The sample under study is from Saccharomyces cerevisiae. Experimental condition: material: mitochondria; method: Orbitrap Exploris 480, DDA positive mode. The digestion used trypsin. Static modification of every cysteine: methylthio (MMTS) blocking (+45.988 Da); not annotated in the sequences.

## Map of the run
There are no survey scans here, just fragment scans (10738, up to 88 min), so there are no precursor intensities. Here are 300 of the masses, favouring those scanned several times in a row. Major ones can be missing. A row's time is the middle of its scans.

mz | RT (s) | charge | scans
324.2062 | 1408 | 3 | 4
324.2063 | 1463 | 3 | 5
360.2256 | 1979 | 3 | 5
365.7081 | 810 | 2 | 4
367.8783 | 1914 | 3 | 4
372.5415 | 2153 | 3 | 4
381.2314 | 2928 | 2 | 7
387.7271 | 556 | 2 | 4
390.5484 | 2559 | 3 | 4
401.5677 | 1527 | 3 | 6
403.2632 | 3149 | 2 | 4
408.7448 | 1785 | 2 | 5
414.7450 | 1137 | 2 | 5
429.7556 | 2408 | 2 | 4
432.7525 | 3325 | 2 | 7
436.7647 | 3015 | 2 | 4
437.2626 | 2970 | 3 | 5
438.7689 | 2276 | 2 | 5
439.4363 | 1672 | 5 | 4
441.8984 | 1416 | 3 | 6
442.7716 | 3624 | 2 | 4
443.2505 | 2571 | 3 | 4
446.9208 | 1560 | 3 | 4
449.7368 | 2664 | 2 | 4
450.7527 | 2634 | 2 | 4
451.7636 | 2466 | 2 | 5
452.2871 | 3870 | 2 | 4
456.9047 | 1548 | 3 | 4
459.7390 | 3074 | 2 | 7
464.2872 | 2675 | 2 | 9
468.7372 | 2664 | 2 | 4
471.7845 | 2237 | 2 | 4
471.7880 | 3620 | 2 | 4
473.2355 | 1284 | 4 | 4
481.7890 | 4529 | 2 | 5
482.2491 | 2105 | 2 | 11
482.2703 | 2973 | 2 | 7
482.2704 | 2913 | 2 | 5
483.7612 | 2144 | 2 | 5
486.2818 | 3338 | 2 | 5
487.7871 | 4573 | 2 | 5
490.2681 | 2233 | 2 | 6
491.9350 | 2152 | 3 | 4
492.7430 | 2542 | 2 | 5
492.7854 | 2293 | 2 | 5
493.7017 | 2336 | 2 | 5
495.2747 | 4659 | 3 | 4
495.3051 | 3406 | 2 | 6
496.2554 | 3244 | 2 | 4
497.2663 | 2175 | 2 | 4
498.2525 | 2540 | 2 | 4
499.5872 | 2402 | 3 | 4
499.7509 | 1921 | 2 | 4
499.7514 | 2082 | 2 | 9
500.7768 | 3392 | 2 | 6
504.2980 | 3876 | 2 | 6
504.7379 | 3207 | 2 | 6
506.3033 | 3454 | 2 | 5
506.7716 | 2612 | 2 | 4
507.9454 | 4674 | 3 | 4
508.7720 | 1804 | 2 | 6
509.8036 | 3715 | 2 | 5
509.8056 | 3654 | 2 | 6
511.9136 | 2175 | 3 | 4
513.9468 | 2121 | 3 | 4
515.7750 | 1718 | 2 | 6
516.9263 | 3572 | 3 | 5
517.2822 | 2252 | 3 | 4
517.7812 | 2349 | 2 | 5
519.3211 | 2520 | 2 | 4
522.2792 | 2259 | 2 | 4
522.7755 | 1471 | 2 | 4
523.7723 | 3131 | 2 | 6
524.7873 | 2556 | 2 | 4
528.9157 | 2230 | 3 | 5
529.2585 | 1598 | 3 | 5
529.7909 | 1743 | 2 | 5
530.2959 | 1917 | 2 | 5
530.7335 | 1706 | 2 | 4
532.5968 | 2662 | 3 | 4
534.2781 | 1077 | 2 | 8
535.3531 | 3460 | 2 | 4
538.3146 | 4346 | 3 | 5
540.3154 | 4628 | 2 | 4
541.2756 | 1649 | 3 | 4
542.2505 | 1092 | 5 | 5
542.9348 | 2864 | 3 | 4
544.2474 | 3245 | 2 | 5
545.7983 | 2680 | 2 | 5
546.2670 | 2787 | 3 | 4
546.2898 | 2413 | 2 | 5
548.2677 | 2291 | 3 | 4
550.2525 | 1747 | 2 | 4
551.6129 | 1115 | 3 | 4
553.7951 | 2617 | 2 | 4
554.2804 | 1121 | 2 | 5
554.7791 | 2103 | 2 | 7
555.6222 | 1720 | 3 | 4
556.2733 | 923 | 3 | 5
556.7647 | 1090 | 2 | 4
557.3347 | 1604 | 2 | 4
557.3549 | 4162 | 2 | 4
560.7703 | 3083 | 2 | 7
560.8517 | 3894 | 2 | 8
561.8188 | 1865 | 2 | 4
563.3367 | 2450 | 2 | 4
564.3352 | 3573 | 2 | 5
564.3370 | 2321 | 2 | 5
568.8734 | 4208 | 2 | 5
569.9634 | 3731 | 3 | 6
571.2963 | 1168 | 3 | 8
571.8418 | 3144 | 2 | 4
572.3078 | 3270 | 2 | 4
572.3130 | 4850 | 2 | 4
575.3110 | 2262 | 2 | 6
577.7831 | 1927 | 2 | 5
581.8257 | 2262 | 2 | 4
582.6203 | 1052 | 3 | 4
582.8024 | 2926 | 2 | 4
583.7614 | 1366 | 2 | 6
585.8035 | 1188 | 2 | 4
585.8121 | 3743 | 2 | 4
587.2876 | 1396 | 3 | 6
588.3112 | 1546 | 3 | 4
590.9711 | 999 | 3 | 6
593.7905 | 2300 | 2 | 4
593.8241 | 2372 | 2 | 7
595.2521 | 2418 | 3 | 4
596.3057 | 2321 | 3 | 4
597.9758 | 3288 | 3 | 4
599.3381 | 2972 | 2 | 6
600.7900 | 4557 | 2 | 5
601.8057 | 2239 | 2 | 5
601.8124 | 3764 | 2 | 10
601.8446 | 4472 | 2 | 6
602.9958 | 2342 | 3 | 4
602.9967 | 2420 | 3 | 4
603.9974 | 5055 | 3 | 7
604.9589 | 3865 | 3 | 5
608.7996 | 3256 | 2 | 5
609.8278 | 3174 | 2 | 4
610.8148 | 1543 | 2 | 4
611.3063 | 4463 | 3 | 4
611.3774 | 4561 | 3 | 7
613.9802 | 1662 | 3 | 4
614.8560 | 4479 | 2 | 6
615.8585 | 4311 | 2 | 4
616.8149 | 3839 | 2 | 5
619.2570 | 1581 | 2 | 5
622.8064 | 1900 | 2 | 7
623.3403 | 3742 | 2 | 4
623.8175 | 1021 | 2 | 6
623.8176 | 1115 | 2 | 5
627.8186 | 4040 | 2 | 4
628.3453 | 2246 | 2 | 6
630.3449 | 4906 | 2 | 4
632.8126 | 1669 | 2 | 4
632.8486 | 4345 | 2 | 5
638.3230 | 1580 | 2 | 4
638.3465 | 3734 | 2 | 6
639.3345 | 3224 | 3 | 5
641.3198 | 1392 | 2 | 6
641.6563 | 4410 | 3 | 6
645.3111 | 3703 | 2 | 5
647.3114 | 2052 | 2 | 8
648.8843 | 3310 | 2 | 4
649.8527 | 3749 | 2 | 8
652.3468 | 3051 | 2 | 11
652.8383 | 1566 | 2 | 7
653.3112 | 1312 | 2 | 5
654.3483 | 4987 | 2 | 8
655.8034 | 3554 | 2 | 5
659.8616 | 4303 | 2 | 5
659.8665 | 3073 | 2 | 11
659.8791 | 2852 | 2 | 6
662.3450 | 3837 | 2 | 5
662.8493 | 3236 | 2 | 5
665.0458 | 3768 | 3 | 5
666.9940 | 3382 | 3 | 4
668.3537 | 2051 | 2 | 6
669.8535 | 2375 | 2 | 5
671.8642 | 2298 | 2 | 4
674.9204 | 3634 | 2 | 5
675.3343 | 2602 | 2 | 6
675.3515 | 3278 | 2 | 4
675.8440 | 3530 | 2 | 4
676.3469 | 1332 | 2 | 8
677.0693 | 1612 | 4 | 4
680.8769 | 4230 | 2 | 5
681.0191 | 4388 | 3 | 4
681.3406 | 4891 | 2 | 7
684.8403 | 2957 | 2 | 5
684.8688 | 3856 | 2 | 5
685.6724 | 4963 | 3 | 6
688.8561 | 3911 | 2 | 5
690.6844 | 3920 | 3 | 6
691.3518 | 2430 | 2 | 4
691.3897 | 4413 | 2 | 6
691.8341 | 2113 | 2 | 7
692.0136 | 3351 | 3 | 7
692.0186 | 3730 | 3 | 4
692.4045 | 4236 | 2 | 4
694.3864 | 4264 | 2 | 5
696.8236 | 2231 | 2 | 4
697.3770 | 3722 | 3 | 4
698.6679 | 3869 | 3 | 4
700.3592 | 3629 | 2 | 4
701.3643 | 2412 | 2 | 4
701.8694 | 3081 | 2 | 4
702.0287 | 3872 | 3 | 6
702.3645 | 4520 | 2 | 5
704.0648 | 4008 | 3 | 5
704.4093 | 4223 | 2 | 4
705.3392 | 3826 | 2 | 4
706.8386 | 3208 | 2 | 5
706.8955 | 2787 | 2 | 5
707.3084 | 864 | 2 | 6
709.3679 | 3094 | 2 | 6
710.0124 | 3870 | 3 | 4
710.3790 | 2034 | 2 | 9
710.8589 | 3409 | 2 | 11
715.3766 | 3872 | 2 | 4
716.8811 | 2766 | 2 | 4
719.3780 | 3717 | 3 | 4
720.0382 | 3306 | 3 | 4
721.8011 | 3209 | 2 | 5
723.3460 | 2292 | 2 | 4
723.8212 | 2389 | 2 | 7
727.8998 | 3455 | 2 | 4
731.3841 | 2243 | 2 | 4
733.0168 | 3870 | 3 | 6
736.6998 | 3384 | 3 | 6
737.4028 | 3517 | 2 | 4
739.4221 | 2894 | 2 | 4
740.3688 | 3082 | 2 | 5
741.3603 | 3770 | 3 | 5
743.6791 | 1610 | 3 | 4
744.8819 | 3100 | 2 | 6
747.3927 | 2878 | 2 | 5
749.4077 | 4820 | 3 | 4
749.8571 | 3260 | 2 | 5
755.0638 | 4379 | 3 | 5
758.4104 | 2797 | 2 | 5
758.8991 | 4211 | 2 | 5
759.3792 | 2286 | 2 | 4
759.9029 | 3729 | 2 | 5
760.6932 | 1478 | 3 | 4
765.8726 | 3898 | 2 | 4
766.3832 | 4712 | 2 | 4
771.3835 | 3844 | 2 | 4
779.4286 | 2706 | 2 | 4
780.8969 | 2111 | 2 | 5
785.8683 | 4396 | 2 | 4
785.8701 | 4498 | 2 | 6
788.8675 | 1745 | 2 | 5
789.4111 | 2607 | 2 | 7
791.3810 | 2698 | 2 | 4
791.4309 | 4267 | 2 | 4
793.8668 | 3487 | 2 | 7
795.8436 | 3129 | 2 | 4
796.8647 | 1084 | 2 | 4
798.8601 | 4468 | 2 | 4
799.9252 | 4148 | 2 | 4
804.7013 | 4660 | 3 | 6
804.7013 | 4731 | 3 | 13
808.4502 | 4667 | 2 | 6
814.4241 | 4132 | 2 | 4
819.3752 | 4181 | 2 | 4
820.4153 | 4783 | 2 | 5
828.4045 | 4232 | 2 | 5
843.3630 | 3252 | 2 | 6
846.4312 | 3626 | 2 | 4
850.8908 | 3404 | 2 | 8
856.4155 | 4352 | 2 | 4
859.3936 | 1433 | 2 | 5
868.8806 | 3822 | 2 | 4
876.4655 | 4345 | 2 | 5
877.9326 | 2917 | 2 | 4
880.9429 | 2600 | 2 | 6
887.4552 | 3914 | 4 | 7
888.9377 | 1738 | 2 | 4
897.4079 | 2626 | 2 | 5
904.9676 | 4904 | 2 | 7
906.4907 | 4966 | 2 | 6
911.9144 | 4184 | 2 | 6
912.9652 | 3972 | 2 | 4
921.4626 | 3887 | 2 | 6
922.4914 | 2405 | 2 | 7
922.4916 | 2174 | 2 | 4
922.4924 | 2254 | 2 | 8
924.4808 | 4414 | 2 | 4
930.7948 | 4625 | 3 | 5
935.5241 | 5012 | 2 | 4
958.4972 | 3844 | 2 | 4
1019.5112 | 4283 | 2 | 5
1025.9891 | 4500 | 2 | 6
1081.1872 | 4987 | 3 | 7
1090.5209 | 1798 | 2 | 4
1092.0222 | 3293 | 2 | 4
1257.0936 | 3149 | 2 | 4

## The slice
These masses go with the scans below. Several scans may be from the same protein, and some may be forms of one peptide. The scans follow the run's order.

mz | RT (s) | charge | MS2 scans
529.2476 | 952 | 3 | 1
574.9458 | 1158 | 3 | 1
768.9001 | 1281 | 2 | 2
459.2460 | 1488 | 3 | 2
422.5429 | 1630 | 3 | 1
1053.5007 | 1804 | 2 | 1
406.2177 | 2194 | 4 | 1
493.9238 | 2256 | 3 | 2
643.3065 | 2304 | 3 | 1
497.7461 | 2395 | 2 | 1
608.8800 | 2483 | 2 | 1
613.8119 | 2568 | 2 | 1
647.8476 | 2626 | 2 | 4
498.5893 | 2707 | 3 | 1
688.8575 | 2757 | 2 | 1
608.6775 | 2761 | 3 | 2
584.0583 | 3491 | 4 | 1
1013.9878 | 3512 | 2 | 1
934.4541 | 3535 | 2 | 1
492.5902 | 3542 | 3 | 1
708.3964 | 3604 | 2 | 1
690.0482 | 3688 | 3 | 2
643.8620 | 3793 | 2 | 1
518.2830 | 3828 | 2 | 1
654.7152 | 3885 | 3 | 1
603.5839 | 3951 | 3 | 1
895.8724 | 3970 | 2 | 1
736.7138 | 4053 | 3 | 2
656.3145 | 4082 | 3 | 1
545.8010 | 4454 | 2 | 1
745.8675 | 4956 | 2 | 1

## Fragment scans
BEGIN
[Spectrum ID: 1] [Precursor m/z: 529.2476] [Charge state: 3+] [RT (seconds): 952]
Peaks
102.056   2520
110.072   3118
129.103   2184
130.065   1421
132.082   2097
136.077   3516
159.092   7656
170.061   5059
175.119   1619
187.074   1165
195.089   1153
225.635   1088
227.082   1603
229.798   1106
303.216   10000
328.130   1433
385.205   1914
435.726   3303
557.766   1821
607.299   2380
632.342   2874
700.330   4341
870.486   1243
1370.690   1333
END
Annotation:
  175.12 y1
  303.22 y2
  632.34 y5
  385.21 y6^2+
  435.73 y7^2+
  557.77 y9^2+
  607.30 y10^2+
  700.33 y12^2+
  187.07 int(GE)
  102.06 imm(E)
  110.07 imm(H)
  159.09 imm(W)
Assignment: WGEVEDTHDVDKR (0.99)

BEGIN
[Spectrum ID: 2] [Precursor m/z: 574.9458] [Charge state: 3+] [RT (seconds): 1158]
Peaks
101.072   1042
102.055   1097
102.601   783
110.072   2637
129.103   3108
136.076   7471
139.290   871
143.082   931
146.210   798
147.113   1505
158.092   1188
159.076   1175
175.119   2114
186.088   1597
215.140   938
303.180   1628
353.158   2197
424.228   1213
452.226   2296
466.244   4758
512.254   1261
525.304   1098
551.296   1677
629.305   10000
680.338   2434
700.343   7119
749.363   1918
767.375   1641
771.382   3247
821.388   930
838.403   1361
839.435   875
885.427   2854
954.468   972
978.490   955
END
Annotation: nothing assigned
Assignment: unknown

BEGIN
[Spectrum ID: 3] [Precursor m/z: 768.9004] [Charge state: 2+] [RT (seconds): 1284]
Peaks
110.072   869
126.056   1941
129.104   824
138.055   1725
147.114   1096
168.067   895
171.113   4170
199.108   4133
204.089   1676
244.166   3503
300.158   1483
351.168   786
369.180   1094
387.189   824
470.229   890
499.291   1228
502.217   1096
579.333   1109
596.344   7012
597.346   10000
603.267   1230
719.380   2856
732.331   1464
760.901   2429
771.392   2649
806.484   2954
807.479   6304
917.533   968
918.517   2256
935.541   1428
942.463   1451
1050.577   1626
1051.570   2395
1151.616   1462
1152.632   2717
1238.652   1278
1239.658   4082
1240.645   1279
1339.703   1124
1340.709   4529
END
Annotation:
  147.11 y1
  244.17 y2
  499.29 y5
  596.34 y6
  806.48 y8
  199.11 b2
  300.16 b3
  387.19 b4
  603.27 b6
  129.10 y1-H2O
  369.18 b4-H2O
  470.23 b5-H2O
  171.11 a2
  502.22 int(PTSTD)
Assignment: TPTSTDQPLPGPTPK (0.99)

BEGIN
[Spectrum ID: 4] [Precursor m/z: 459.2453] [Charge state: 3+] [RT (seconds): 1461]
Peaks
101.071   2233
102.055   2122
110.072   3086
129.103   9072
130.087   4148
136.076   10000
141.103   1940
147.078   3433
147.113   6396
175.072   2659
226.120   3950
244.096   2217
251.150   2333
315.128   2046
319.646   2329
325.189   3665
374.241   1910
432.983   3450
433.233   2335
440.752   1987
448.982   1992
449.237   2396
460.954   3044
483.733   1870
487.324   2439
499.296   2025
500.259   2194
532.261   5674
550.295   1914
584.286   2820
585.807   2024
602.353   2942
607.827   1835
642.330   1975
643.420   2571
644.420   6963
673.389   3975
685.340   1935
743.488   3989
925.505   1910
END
Annotation:
  147.11 y1
  487.32 y4
  602.35 y5
  673.39 y6
  251.15 b2
  129.10 y1-H2O
  130.09 y1-NH3
  584.29 b5-H2O
  315.13 int(ADQ)
  101.07 imm(Q)
  110.07 imm(H)
  136.08 imm(Y)
Assignment: IHTSYTADQLVK (0.90)

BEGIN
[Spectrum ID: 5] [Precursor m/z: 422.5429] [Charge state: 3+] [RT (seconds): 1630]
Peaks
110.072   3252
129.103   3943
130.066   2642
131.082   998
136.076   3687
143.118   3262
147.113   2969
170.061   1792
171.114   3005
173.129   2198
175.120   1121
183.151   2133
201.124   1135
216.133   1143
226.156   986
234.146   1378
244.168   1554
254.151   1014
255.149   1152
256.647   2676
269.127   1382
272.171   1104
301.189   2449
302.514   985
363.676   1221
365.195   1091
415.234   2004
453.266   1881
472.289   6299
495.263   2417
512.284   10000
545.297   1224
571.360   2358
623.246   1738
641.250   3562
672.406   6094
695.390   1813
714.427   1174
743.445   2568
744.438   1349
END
Annotation:
  147.11 y1
  244.17 y2
  301.19 y3
  415.23 y4
  512.28 y5
  256.65 y5^2+
  641.25 b6
  129.10 y1-H2O
  226.16 y2-H2O
  495.26 y5-NH3
  623.25 b6-H2O
  183.15 a2
  269.13 int(PNG)
  110.07 imm(H)
Assignment: LPHGSCLPNGPK (0.99)

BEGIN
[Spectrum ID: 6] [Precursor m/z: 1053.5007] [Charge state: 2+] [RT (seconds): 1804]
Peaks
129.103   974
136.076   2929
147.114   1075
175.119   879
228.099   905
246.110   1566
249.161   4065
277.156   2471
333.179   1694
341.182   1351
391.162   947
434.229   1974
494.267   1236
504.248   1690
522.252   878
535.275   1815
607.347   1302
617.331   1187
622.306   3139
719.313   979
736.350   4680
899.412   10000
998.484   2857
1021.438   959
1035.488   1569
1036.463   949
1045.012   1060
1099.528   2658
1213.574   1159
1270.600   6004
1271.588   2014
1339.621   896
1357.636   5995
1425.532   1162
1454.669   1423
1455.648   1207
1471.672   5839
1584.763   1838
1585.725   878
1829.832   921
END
Annotation:
  147.11 y1
  333.18 y3
  434.23 y4
  535.28 y5
  622.31 y6
  736.35 y7
  899.41 y8
  998.48 y9
  1099.53 y10
  1213.57 y11
  1270.60 y12
  1357.64 y13
  1471.67 y14
  1584.76 y15
  277.16 b2
  522.25 b5
  129.10 y1-H2O
  1339.62 y13-H2O
  504.25 b5-H2O
  617.33 b6-H2O
  249.16 a2
  494.27 a5
  228.10 int(SGT-H2O)
  246.11 int(SGT)
  136.08 imm(Y)
Assignment: IYSGTLNSGNTVYNSTTGEK (0.99)

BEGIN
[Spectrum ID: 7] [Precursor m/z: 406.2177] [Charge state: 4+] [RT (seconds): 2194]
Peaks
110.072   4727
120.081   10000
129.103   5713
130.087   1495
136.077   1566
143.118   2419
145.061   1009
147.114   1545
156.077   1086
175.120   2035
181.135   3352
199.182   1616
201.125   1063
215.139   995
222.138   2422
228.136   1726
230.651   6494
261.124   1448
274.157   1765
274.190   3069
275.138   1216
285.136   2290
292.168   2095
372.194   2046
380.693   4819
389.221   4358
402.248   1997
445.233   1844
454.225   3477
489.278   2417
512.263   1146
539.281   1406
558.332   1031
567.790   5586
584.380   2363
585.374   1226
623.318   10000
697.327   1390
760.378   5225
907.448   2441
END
Annotation:
  175.12 y1
  274.19 y2
  623.32 y5
  760.38 y6
  380.69 y6^2+
  907.45 y7
  454.23 y7^2+
  539.28 y9^2+
  567.79 y10^2+
  292.17 b2
  389.22 b3
  274.16 b2-H2O
  275.14 b2-NH3
  372.19 b3-NH3
  228.14 int(GGI)
  261.12 int(YP)
  285.14 int(FH)
  110.07 imm(H)
  120.08 imm(F)
  136.08 imm(Y)
Assignment: KYPVGGIFHGYEVR (0.99)

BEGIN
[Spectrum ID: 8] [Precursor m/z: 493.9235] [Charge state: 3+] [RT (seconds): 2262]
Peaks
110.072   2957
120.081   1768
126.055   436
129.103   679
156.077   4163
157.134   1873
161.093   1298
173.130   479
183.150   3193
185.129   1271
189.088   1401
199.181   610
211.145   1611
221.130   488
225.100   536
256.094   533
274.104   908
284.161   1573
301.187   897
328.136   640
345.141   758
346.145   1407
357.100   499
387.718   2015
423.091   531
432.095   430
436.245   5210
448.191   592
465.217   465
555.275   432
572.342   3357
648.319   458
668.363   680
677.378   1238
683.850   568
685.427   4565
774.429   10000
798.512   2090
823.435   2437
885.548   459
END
Annotation:
  156.08 y1
  823.44 y7
  648.32 y11^2+
  683.85 y12^2+
  185.13 b2
  157.13 a2
  555.28 int(PELTN)
  668.36 int(PELTNI)
  110.07 imm(H)
  120.08 imm(F)
Assignment: IATFSHPELTNIH (0.90)

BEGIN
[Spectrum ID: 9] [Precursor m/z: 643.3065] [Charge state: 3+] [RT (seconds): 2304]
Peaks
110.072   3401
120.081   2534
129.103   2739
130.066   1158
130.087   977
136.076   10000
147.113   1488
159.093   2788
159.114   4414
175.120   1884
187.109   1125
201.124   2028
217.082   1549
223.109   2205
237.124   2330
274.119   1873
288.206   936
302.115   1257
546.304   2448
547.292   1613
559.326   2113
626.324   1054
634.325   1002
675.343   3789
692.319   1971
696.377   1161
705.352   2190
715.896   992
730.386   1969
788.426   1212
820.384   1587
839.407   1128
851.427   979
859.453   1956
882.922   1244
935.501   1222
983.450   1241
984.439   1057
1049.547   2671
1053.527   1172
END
Annotation:
  175.12 y1
  546.30 y5
  675.34 y6
  788.43 y7
  935.50 y8
  1049.55 y9
  839.41 y15^2+
  882.92 y16^2+
  820.38 b15^2+
  634.33 y11-H2O^2+
  223.11 a2
  217.08 int(ES)
  110.07 imm(H)
  120.08 imm(F)
  136.08 imm(Y)
Assignment: YSTGSM(ox)HVNFIESAVNR (0.99)

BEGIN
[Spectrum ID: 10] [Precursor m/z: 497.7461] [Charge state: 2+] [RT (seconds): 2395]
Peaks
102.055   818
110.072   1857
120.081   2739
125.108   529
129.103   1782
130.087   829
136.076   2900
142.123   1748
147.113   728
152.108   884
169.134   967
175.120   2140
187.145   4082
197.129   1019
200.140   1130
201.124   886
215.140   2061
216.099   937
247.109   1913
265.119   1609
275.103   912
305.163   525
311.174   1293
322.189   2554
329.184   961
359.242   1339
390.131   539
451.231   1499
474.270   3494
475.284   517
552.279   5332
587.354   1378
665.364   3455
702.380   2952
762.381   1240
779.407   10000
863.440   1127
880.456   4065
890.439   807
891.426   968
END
Annotation:
  175.12 y1
  359.24 y3
  474.27 y4
  587.35 y5
  702.38 y6
  275.10 b2-H2O
  390.13 b3-H2O
  102.06 a1
  265.12 a2
  136.08 imm(Y)
Assignment: EYDIDALR (0.99)

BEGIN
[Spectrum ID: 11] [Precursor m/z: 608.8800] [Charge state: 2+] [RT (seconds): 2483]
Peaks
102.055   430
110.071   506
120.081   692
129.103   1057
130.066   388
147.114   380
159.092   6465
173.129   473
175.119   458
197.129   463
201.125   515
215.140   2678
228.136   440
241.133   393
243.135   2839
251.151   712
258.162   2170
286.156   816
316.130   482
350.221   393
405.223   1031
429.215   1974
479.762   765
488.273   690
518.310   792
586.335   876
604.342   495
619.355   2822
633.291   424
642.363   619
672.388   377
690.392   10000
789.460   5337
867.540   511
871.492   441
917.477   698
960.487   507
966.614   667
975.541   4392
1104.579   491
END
Annotation:
  175.12 y1
  867.54 y9
  966.61 y10
  251.15 b2
  350.22 b3
  110.07 imm(H)
Assignment: IHVVVIGPGLGR (0.90)

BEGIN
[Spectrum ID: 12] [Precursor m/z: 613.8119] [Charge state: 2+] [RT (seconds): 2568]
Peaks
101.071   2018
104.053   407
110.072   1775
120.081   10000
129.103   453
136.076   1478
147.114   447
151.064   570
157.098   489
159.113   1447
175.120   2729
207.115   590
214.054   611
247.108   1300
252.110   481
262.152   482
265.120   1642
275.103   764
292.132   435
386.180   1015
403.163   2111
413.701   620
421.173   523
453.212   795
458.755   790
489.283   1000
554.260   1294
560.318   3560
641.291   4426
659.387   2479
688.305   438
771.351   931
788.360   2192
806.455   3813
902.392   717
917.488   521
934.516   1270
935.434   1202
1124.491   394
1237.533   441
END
Annotation:
  175.12 y1
  262.15 y2
  489.28 y4
  560.32 y5
  659.39 y6
  806.46 y7
  934.52 y8
  421.17 b3
  917.49 y8-NH3
  458.76 y8-H2O^2+
  275.10 b2-H2O
  403.16 b3-H2O
  265.12 a2
  292.13 int(YQ)
  101.07 imm(Q)
  120.08 imm(F)
  136.08 imm(Y)
Assignment: EYQFVANISR (0.99)

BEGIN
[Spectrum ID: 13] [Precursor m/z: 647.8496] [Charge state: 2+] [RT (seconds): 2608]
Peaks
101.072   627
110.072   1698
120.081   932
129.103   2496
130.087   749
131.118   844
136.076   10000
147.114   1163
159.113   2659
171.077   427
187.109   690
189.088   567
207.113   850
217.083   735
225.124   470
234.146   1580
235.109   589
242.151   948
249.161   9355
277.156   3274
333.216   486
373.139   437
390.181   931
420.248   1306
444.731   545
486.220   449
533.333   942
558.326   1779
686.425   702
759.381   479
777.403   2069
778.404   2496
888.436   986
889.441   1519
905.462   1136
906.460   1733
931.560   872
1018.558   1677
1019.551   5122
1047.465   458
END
Annotation:
  147.11 y1
  234.15 y2
  333.22 y3
  420.25 y4
  533.33 y5
  777.40 y7
  905.46 y8
  277.16 b2
  129.10 y1-H2O
  130.09 y1-NH3
  888.44 y8-NH3
  249.16 a2
  159.11 int(SV-CO)
  187.11 int(SV)
  242.15 int(LQ)
  373.14 int(QED)
  486.22 int(LQED)
  101.07 imm(Q)
  136.08 imm(Y)
Assignment: YILQEDLSVSK (0.99)

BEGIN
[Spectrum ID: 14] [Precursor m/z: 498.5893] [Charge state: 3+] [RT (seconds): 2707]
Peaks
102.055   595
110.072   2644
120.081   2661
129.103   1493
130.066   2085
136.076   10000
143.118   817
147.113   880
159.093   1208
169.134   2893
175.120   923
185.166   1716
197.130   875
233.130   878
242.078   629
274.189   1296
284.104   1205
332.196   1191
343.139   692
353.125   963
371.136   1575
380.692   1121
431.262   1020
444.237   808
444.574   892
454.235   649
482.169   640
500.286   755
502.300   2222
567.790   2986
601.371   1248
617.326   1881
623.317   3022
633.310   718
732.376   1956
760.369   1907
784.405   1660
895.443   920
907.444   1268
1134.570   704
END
Against scan 7, this peptide measures about 128.10 Da lighter. Shared peaks include scan 7's y1, y2, y5, y6^2+, y7 and y10^2+.
Annotation:
  175.12 y1
  274.19 y2
  623.32 y5
  380.69 y6^2+
  907.44 y7
  1134.57 y10
  567.79 y10^2+
  617.33 y11^2+
  444.24 y12^3+
  233.13 a2
  332.20 a3
  169.13 int(PV-CO)
  197.13 int(PV)
  102.06 imm(E)
  110.07 imm(H)
  120.08 imm(F)
  136.08 imm(Y)
  444.57 y12^3+ 13C
Assignment: YPVGGIFHGYEVR (0.99)

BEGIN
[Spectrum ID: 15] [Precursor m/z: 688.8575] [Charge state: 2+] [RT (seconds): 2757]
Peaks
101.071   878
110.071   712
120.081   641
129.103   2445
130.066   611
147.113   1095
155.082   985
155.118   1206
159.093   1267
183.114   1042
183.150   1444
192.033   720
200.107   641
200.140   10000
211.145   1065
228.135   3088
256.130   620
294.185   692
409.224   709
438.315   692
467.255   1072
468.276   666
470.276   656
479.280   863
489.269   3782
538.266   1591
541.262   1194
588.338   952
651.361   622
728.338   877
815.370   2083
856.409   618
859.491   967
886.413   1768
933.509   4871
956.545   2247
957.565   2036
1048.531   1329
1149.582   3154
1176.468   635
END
Annotation:
  147.11 y1
  294.19 y2
  933.51 y8
  467.26 y8^2+
  1048.53 y9
  1149.58 y10
  228.14 b2
  541.26 b5
  129.10 y1-H2O
  200.14 a2
  120.08 imm(F)
Assignment: NITDPESNIVFK (0.99)

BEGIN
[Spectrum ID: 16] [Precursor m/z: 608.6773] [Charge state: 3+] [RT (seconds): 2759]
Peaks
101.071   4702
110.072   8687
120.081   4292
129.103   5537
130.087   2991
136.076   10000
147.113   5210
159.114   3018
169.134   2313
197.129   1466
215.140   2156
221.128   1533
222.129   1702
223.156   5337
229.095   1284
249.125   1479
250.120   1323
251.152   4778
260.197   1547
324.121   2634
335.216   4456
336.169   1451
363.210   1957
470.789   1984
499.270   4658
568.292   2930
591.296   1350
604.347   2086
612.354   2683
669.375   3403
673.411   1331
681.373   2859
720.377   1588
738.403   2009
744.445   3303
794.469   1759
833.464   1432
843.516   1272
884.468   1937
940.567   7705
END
Annotation:
  147.11 y1
  260.20 y2
  673.41 y5
  744.45 y6
  843.52 y7
  940.57 y8
  470.79 y8^2+
  251.15 b2
  499.27 b4
  612.35 b5
  669.38 b6
  884.47 b8
  129.10 y1-H2O
  130.09 y1-NH3
  738.40 b7-H2O
  223.16 a2
  169.13 int(PV-CO)
  197.13 int(PV)
  215.14 int(IT)
  221.13 int(TF-CO)
  249.13 int(TF)
  568.29 int(PVAHY)
  681.37 int(PVAHYI)
  101.07 imm(Q)
  110.07 imm(H)
  120.08 imm(F)
  136.08 imm(Y)
Assignment: HITFIGSQPVAHYILK (0.99)

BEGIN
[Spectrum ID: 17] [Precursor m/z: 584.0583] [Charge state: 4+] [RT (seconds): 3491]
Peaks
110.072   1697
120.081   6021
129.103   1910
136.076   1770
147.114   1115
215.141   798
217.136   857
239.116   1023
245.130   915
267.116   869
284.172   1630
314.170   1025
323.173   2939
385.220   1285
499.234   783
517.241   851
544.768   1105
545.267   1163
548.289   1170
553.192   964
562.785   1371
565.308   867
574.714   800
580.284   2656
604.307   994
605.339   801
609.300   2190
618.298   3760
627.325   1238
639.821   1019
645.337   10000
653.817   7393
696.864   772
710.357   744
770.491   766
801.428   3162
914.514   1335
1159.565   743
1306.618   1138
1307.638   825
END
Annotation:
  147.11 y1
  284.17 y2
  385.22 y3
  548.29 y4
  645.34 y5
  323.17 y5^2+
  801.43 y7
  914.51 y8
  245.13 b2
  618.30 b10^2+
  1306.62 b11
  653.82 b11^2+
  710.36 b12^2+
  129.10 y1-H2O
  627.33 y5-H2O
  314.17 y5-H2O^2+
  605.34 y11-NH3^2+
  545.27 b9-H2O^2+
  609.30 b10-H2O^2+
  217.14 a2
  239.12 int(TH)
  499.23 int(PYTH)
  110.07 imm(H)
  120.08 imm(F)
  136.08 imm(Y)
Assignment: FPFQVHYTSQALLGVPYTHK (0.99)

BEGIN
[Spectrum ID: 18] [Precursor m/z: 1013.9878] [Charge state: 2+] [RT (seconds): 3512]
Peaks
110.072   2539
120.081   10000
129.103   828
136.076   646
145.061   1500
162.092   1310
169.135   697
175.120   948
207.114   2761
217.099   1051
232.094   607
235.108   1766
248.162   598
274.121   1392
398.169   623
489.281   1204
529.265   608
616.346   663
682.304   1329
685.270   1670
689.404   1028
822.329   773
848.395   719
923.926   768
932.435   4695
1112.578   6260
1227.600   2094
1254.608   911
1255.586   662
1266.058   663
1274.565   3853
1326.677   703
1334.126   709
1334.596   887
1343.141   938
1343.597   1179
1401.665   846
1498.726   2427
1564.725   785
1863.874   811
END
Annotation:
  175.12 y1
  489.28 y4
  689.40 y6
  1112.58 y9
  1227.60 y10
  1326.68 y11
  1498.73 y13
  529.27 b6
  145.06 a2
  136.08 imm(Y)
Assignment: GDLSGVGDVDPYYTVSLNR (0.90)

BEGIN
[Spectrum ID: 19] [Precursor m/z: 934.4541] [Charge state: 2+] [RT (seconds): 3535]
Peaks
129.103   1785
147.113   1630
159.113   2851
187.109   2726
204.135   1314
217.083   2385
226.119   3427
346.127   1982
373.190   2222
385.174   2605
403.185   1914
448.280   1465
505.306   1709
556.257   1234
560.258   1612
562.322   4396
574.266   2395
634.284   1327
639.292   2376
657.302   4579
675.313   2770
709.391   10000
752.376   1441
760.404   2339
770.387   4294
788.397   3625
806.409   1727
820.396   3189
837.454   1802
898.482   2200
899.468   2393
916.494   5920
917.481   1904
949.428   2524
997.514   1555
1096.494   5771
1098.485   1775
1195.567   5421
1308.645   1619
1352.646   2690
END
Annotation:
  634.28 y6
  949.43 y9
  1096.49 y10
  1195.57 y11
  1308.65 y12
  560.26 b5
Assignment: ITTDEIVFESVSEEGGR (0.90)

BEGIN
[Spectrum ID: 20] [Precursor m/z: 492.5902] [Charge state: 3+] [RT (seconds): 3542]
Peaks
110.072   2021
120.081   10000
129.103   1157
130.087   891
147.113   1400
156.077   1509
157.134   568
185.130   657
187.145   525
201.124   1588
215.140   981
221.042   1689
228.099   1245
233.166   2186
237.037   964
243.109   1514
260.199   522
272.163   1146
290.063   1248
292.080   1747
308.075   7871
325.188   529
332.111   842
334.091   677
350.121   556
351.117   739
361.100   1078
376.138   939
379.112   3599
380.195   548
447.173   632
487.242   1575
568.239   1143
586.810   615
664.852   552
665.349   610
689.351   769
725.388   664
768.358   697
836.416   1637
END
Annotation:
  147.11 y1
  689.35 y6
  836.42 y7
  487.24 y8^2+
  664.85 y11^2+
  129.10 y1-H2O
  130.09 y1-NH3
  201.12 y2-NH3
  233.17 a2
  380.20 int(ELH)
  110.07 imm(H)
  120.08 imm(F)
  665.35 y11^2+ 13C
Assignment: FLELHFDIDQAK (0.90)

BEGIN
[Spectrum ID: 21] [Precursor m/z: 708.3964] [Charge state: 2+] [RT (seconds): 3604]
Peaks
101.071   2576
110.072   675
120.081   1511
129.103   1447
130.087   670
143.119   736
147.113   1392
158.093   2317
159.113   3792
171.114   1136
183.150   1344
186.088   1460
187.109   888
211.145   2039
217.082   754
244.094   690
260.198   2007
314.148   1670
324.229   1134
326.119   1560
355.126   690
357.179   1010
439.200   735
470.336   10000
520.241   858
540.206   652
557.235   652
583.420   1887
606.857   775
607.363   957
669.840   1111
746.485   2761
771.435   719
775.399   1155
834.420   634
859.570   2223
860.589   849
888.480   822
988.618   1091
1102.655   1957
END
Annotation:
  147.11 y1
  260.20 y2
  470.34 y4
  583.42 y5
  746.49 y6
  859.57 y7
  988.62 y8
  1102.66 y9
  186.09 b2
  314.15 b3
  557.24 b5
  129.10 y1-H2O
  130.09 y1-NH3
  606.86 y10-H2O^2+
  540.21 b5-NH3
  158.09 a2
  183.15 int(IP-CO)
  211.15 int(IP)
  244.09 int(NE)
  324.23 int(IPI)
  357.18 int(NEL)
  520.24 int(NELY)
  101.07 imm(Q)
  607.36 y10-H2O^2+ 13C
Assignment: NAQNELYIPIIK (0.99)

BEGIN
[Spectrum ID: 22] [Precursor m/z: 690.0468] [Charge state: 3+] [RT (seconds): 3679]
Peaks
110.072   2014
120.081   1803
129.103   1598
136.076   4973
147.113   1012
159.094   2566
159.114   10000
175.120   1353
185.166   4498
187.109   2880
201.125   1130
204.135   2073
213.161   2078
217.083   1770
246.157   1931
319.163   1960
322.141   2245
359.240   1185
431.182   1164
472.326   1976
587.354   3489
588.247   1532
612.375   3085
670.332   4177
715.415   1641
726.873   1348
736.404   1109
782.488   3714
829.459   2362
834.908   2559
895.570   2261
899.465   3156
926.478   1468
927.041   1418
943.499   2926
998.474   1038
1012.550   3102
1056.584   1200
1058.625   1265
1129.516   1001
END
Annotation:
  175.12 y1
  246.16 y2
  359.24 y3
  472.33 y4
  587.35 y5
  715.42 y6
  829.46 y7
  943.50 y8
  1056.58 y9
  213.16 b2
  736.40 b7
  899.47 b8
  1012.55 b9
  926.48 y8-NH3
  185.17 a2
  201.13 int(SL)
  110.07 imm(H)
  136.08 imm(Y)
Assignment: VLASLHDYILNNQDLIAR (0.99)

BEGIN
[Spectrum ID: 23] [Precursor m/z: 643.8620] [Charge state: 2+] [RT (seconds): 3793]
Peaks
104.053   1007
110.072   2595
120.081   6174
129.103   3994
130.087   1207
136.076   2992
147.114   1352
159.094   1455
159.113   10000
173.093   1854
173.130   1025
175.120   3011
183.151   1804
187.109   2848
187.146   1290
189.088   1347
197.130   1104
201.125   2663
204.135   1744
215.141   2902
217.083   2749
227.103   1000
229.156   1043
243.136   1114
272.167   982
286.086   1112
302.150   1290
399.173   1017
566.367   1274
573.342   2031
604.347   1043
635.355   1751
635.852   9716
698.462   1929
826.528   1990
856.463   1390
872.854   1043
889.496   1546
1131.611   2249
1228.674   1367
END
Annotation:
  175.12 y1
  272.17 y2
  698.46 y6
  826.53 y7
  635.36 precursor-NH3^2+
  104.05 imm(M)
Assignment: MSELQLVLTPR (0.50)

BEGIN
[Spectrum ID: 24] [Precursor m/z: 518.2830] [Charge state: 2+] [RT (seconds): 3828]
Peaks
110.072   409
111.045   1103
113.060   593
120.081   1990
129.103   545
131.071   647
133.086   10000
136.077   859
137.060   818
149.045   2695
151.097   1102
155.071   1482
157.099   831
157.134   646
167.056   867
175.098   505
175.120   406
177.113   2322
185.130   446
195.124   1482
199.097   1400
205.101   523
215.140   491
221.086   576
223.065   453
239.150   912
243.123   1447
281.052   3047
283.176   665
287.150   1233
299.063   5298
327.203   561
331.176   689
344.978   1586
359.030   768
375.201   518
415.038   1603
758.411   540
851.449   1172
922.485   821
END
Annotation:
  175.12 y1
  851.45 y7
  922.49 y8
  185.13 b2
  157.13 a2
  120.08 imm(F)
Assignment: LAGDLLFMR (0.40)

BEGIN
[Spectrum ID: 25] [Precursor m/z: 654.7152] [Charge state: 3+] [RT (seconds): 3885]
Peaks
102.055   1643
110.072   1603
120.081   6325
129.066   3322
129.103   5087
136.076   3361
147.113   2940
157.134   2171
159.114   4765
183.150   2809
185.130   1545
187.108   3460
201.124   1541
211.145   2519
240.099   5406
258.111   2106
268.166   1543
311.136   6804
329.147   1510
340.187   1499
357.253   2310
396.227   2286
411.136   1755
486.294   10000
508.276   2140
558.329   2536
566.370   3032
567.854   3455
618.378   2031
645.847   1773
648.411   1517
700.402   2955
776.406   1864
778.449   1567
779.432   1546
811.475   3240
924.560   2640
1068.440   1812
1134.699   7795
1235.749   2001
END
Annotation:
  147.11 y1
  357.25 y3
  648.41 y5
  811.48 y6
  924.56 y7
  1134.70 y9
  567.85 y9^2+
  1235.75 y10
  618.38 y10^2+
  258.11 b2
  329.15 b3
  129.10 y1-H2O
  240.10 b2-H2O
  311.14 b3-H2O
  102.06 a1
  157.13 int(AI-CO)
  159.11 int(VS-CO)
  183.15 int(PL-CO)
  185.13 int(AI)
  187.11 int(VS)
  201.12 int(VT)
  211.15 int(PL)
  778.45 int(PLLYYK)
  136.08 imm(Y)
Assignment: EQAIVSVTPLLYYKPIK (0.99)

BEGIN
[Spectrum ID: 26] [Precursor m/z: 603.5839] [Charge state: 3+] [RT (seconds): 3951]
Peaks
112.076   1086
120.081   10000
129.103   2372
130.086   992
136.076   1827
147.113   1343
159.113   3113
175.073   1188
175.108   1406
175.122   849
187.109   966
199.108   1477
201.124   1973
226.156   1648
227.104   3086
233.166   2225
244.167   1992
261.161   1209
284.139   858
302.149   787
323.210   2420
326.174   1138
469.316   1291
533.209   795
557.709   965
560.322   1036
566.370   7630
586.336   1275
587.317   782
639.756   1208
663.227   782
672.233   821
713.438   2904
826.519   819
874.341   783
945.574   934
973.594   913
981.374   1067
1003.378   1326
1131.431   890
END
Annotation:
  175.12 y1
  874.34 y6
  1003.38 y7
  1131.43 y8
  639.76 y9^2+
  557.71 y8-NH3^2+
  175.07 a2
  120.08 imm(F)
  136.08 imm(Y)
Assignment: DSNTLFQECSHYYR (0.90)

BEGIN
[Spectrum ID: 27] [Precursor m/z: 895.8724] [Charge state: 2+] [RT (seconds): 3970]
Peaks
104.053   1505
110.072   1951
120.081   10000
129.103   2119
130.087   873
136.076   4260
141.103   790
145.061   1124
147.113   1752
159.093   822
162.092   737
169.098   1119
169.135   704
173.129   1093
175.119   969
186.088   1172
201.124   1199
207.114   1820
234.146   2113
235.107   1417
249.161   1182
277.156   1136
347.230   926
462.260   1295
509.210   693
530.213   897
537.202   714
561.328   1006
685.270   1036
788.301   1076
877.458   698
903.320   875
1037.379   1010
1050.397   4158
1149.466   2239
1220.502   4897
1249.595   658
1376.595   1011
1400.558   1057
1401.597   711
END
Annotation:
  147.11 y1
  530.21 y4
  788.30 y6
  903.32 y7
  1050.40 y8
  1149.47 y9
  1220.50 y10
  1376.60 y12
  186.09 b2
  129.10 y1-H2O
  130.09 y1-NH3
  277.16 y2-NH3
  207.11 int(SF-CO)
  235.11 int(SF)
  120.08 imm(F)
Assignment: ANNDGVAVFDEECSFK (0.99)

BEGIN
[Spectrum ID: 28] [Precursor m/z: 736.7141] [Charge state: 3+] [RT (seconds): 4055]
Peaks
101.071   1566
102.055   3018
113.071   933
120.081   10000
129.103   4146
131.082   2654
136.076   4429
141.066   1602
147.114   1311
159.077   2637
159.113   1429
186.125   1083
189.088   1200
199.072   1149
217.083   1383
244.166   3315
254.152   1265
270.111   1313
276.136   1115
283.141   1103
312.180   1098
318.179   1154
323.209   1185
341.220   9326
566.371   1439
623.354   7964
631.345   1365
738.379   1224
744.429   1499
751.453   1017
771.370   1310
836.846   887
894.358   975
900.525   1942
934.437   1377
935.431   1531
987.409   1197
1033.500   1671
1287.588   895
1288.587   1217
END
Annotation:
  147.11 y1
  318.18 y3
  631.35 y6
  744.43 y7
  900.53 y9
  771.37 b7
  934.44 b8
  1033.50 b9
  129.10 y1-H2O
  186.13 y2-H2O
  101.07 imm(Q)
  120.08 imm(F)
  136.08 imm(Y)
Assignment: KQPTSNDYVFQGVIDVVNGK (0.90)

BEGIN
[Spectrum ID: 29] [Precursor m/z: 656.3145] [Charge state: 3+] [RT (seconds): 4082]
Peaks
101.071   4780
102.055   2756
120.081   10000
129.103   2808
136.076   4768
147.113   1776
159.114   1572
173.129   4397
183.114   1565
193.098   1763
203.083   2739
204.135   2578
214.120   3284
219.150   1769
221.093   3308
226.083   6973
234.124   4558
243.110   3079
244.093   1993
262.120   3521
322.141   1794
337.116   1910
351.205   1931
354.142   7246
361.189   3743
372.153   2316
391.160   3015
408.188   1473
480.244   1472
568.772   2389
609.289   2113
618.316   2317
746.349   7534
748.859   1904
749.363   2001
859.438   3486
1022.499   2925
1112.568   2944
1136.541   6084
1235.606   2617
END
Annotation:
  147.11 y1
  204.14 y2
  351.21 y3
  480.24 y4
  609.29 y5
  746.35 y6
  859.44 y7
  1022.50 y8
  1136.54 y9
  568.77 y9^2+
  1235.61 y10
  618.32 y10^2+
  748.86 y12^2+
  244.09 b2
  372.15 b3
  129.10 y1-H2O
  226.08 b2-H2O
  354.14 b3-H2O
  102.06 a1
  214.12 int(VN)
  234.12 int(NF-CO)
  243.11 int(NQ)
  262.12 int(NF)
  361.19 int(VNF)
  101.07 imm(Q)
  120.08 imm(F)
  136.08 imm(Y)
  749.36 y12^2+ 13C
Assignment: ENQVNFVNYIHEEFGK (0.99)

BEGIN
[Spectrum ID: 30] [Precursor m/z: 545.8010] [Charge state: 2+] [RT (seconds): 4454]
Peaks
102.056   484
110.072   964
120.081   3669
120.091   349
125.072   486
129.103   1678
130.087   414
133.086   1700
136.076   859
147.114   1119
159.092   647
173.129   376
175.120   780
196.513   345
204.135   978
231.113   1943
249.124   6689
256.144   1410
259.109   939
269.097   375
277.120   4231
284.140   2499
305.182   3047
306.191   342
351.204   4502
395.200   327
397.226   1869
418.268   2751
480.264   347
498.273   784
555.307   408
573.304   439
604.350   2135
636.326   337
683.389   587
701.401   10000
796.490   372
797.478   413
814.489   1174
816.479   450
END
Annotation:
  147.11 y1
  204.14 y2
  305.18 y3
  418.27 y4
  604.35 y5
  701.40 y6
  351.20 y6^2+
  814.49 y7
  277.12 b2
  129.10 y1-H2O
  130.09 y1-NH3
  683.39 y6-H2O
  259.11 b2-H2O
  102.06 a1
  249.12 a2
  256.14 int(PW-CO)
  284.14 int(PW)
  397.23 int(LPW)
  498.27 int(PWLT)
  120.08 imm(F)
  159.09 imm(W)
Assignment: EFLPWLTGK (0.99)

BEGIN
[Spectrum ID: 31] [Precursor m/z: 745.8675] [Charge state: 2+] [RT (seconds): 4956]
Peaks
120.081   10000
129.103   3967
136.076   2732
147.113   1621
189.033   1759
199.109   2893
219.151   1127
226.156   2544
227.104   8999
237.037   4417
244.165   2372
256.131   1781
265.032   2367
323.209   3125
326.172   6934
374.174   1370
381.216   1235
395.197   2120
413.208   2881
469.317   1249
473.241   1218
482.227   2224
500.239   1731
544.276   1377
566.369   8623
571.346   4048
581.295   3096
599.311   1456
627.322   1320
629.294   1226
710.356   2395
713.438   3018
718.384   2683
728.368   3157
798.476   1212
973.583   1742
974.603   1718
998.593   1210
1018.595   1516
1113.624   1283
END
Annotation:
  147.11 y1
  571.35 y5
  798.48 y7
  998.59 y9
  1113.62 y10
  265.03 b2
  129.10 y1-H2O
  237.04 a2
Assignment: DCLDSLNLPIDVK (0.90)

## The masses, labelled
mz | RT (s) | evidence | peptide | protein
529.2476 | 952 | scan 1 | WGEVEDTHDVDKR | ATP12
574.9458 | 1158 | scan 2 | not assigned | -
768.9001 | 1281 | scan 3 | TPTSTDQPLPGPTPK | MGR1
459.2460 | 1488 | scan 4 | IHTSYTADQLVK | HMG1
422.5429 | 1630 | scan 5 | LPHGSCLPNGPK | CYM1
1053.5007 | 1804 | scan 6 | IYSGTLNSGNTVYNSTTGEK | MEF2
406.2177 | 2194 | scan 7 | KYPVGGIFHGYEVR | CYM1
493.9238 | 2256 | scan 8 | IATFSHPELTNIH | SDH6
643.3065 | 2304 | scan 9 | YSTGSM(ox)HVNFIESAVNR | VPS13
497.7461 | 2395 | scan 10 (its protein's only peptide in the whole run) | EYDIDALR | ATM1 (rests on one peptide)
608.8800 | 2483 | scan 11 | IHVVVIGPGLGR | NNR2
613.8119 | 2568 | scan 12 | EYQFVANISR | VPS13
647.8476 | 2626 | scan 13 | YILQEDLSVSK | HMG1
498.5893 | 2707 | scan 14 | YPVGGIFHGYEVR | CYM1
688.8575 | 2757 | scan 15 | NITDPESNIVFK | CYM1
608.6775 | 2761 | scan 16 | HITFIGSQPVAHYILK | MSC7
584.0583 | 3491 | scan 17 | FPFQVHYTSQALLGVPYTHK | CYM1
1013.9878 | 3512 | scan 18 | GDLSGVGDVDPYYTVSLNR | TCB3
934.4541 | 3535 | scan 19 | ITTDEIVFESVSEEGGR | HMG1
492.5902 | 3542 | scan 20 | FLELHFDIDQAK | VPS13
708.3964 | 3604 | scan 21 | NAQNELYIPIIK | ATP12
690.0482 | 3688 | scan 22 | VLASLHDYILNNQDLIAR | MSC7
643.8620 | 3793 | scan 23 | MSELQLVLTPR (uncertain) | VPS13, if the peptide is right
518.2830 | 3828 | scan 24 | LAGDLLFMR (only a guess) | HMG1 (or a close relative), if the peptide is right
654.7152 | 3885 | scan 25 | EQAIVSVTPLLYYKPIK | HMG1
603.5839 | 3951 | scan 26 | DSNTLFQECSHYYR | HMG1
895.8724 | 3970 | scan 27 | ANNDGVAVFDEECSFK | TCB3
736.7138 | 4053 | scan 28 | KQPTSNDYVFQGVIDVVNGK | MEF2
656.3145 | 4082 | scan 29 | ENQVNFVNYIHEEFGK | SDH6
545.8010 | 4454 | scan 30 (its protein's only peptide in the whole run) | EFLPWLTGK | MOD5 (rests on one peptide)
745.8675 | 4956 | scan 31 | DCLDSLNLPIDVK | VPS13

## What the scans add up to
- Scans 1 and 21: 2 peptides of Protein ATP12, mitochondrial (ATP12, P22135). These scans cover residues 179-190 and 297-309 of its 325 residues.
- Scans 4, 13, 19, 25 and 26: 5 peptides of 3-hydroxy-3-methylglutaryl-coenzyme A reductase 1 (HMG1, P12683). These scans cover residues 67-80, 135-145, 288-304, 459-475 and 524-535 of its 1054 residues. Scan 24 may belong here too.
- Scans 5, 7, 14, 15 and 17: 5 peptides of Presequence protease, mitochondrial (CYM1, P32898). These scans cover residues 19-32, 168-179, 780-791 and 809-828 of its 989 residues.
- Scans 6 and 28: 2 peptides of Ribosome-releasing factor 2, mitochondrial (MEF2, P39677). These scans cover residues 203-222 and 379-398 of its 819 residues.
- Scans 8 and 29: 2 peptides of Succinate dehydrogenase assembly factor 1, mitochondrial (SDH6, Q3E785). These scans cover residues 29-44 and 67-79 of its 79 residues.
- Scans 9, 12, 20 and 31: 4 peptides of Intermembrane lipid transfer protein VPS13 (VPS13, Q07878). These scans cover residues 45-57, 896-907, 1162-1178 and 1480-1489 of its 3144 residues. Scan 23 may belong here too.
- Scans 16 and 22: 2 peptides of Putative aldehyde dehydrogenase-like protein YHR039C (MSC7, P38694). These scans cover residues 159-176 and 327-342 of its 644 residues.
- Scans 18 and 27: 2 peptides of Tricalbin-3 (TCB3, Q03640). These scans cover residues 811-829 and 1454-1469 of its 1545 residues.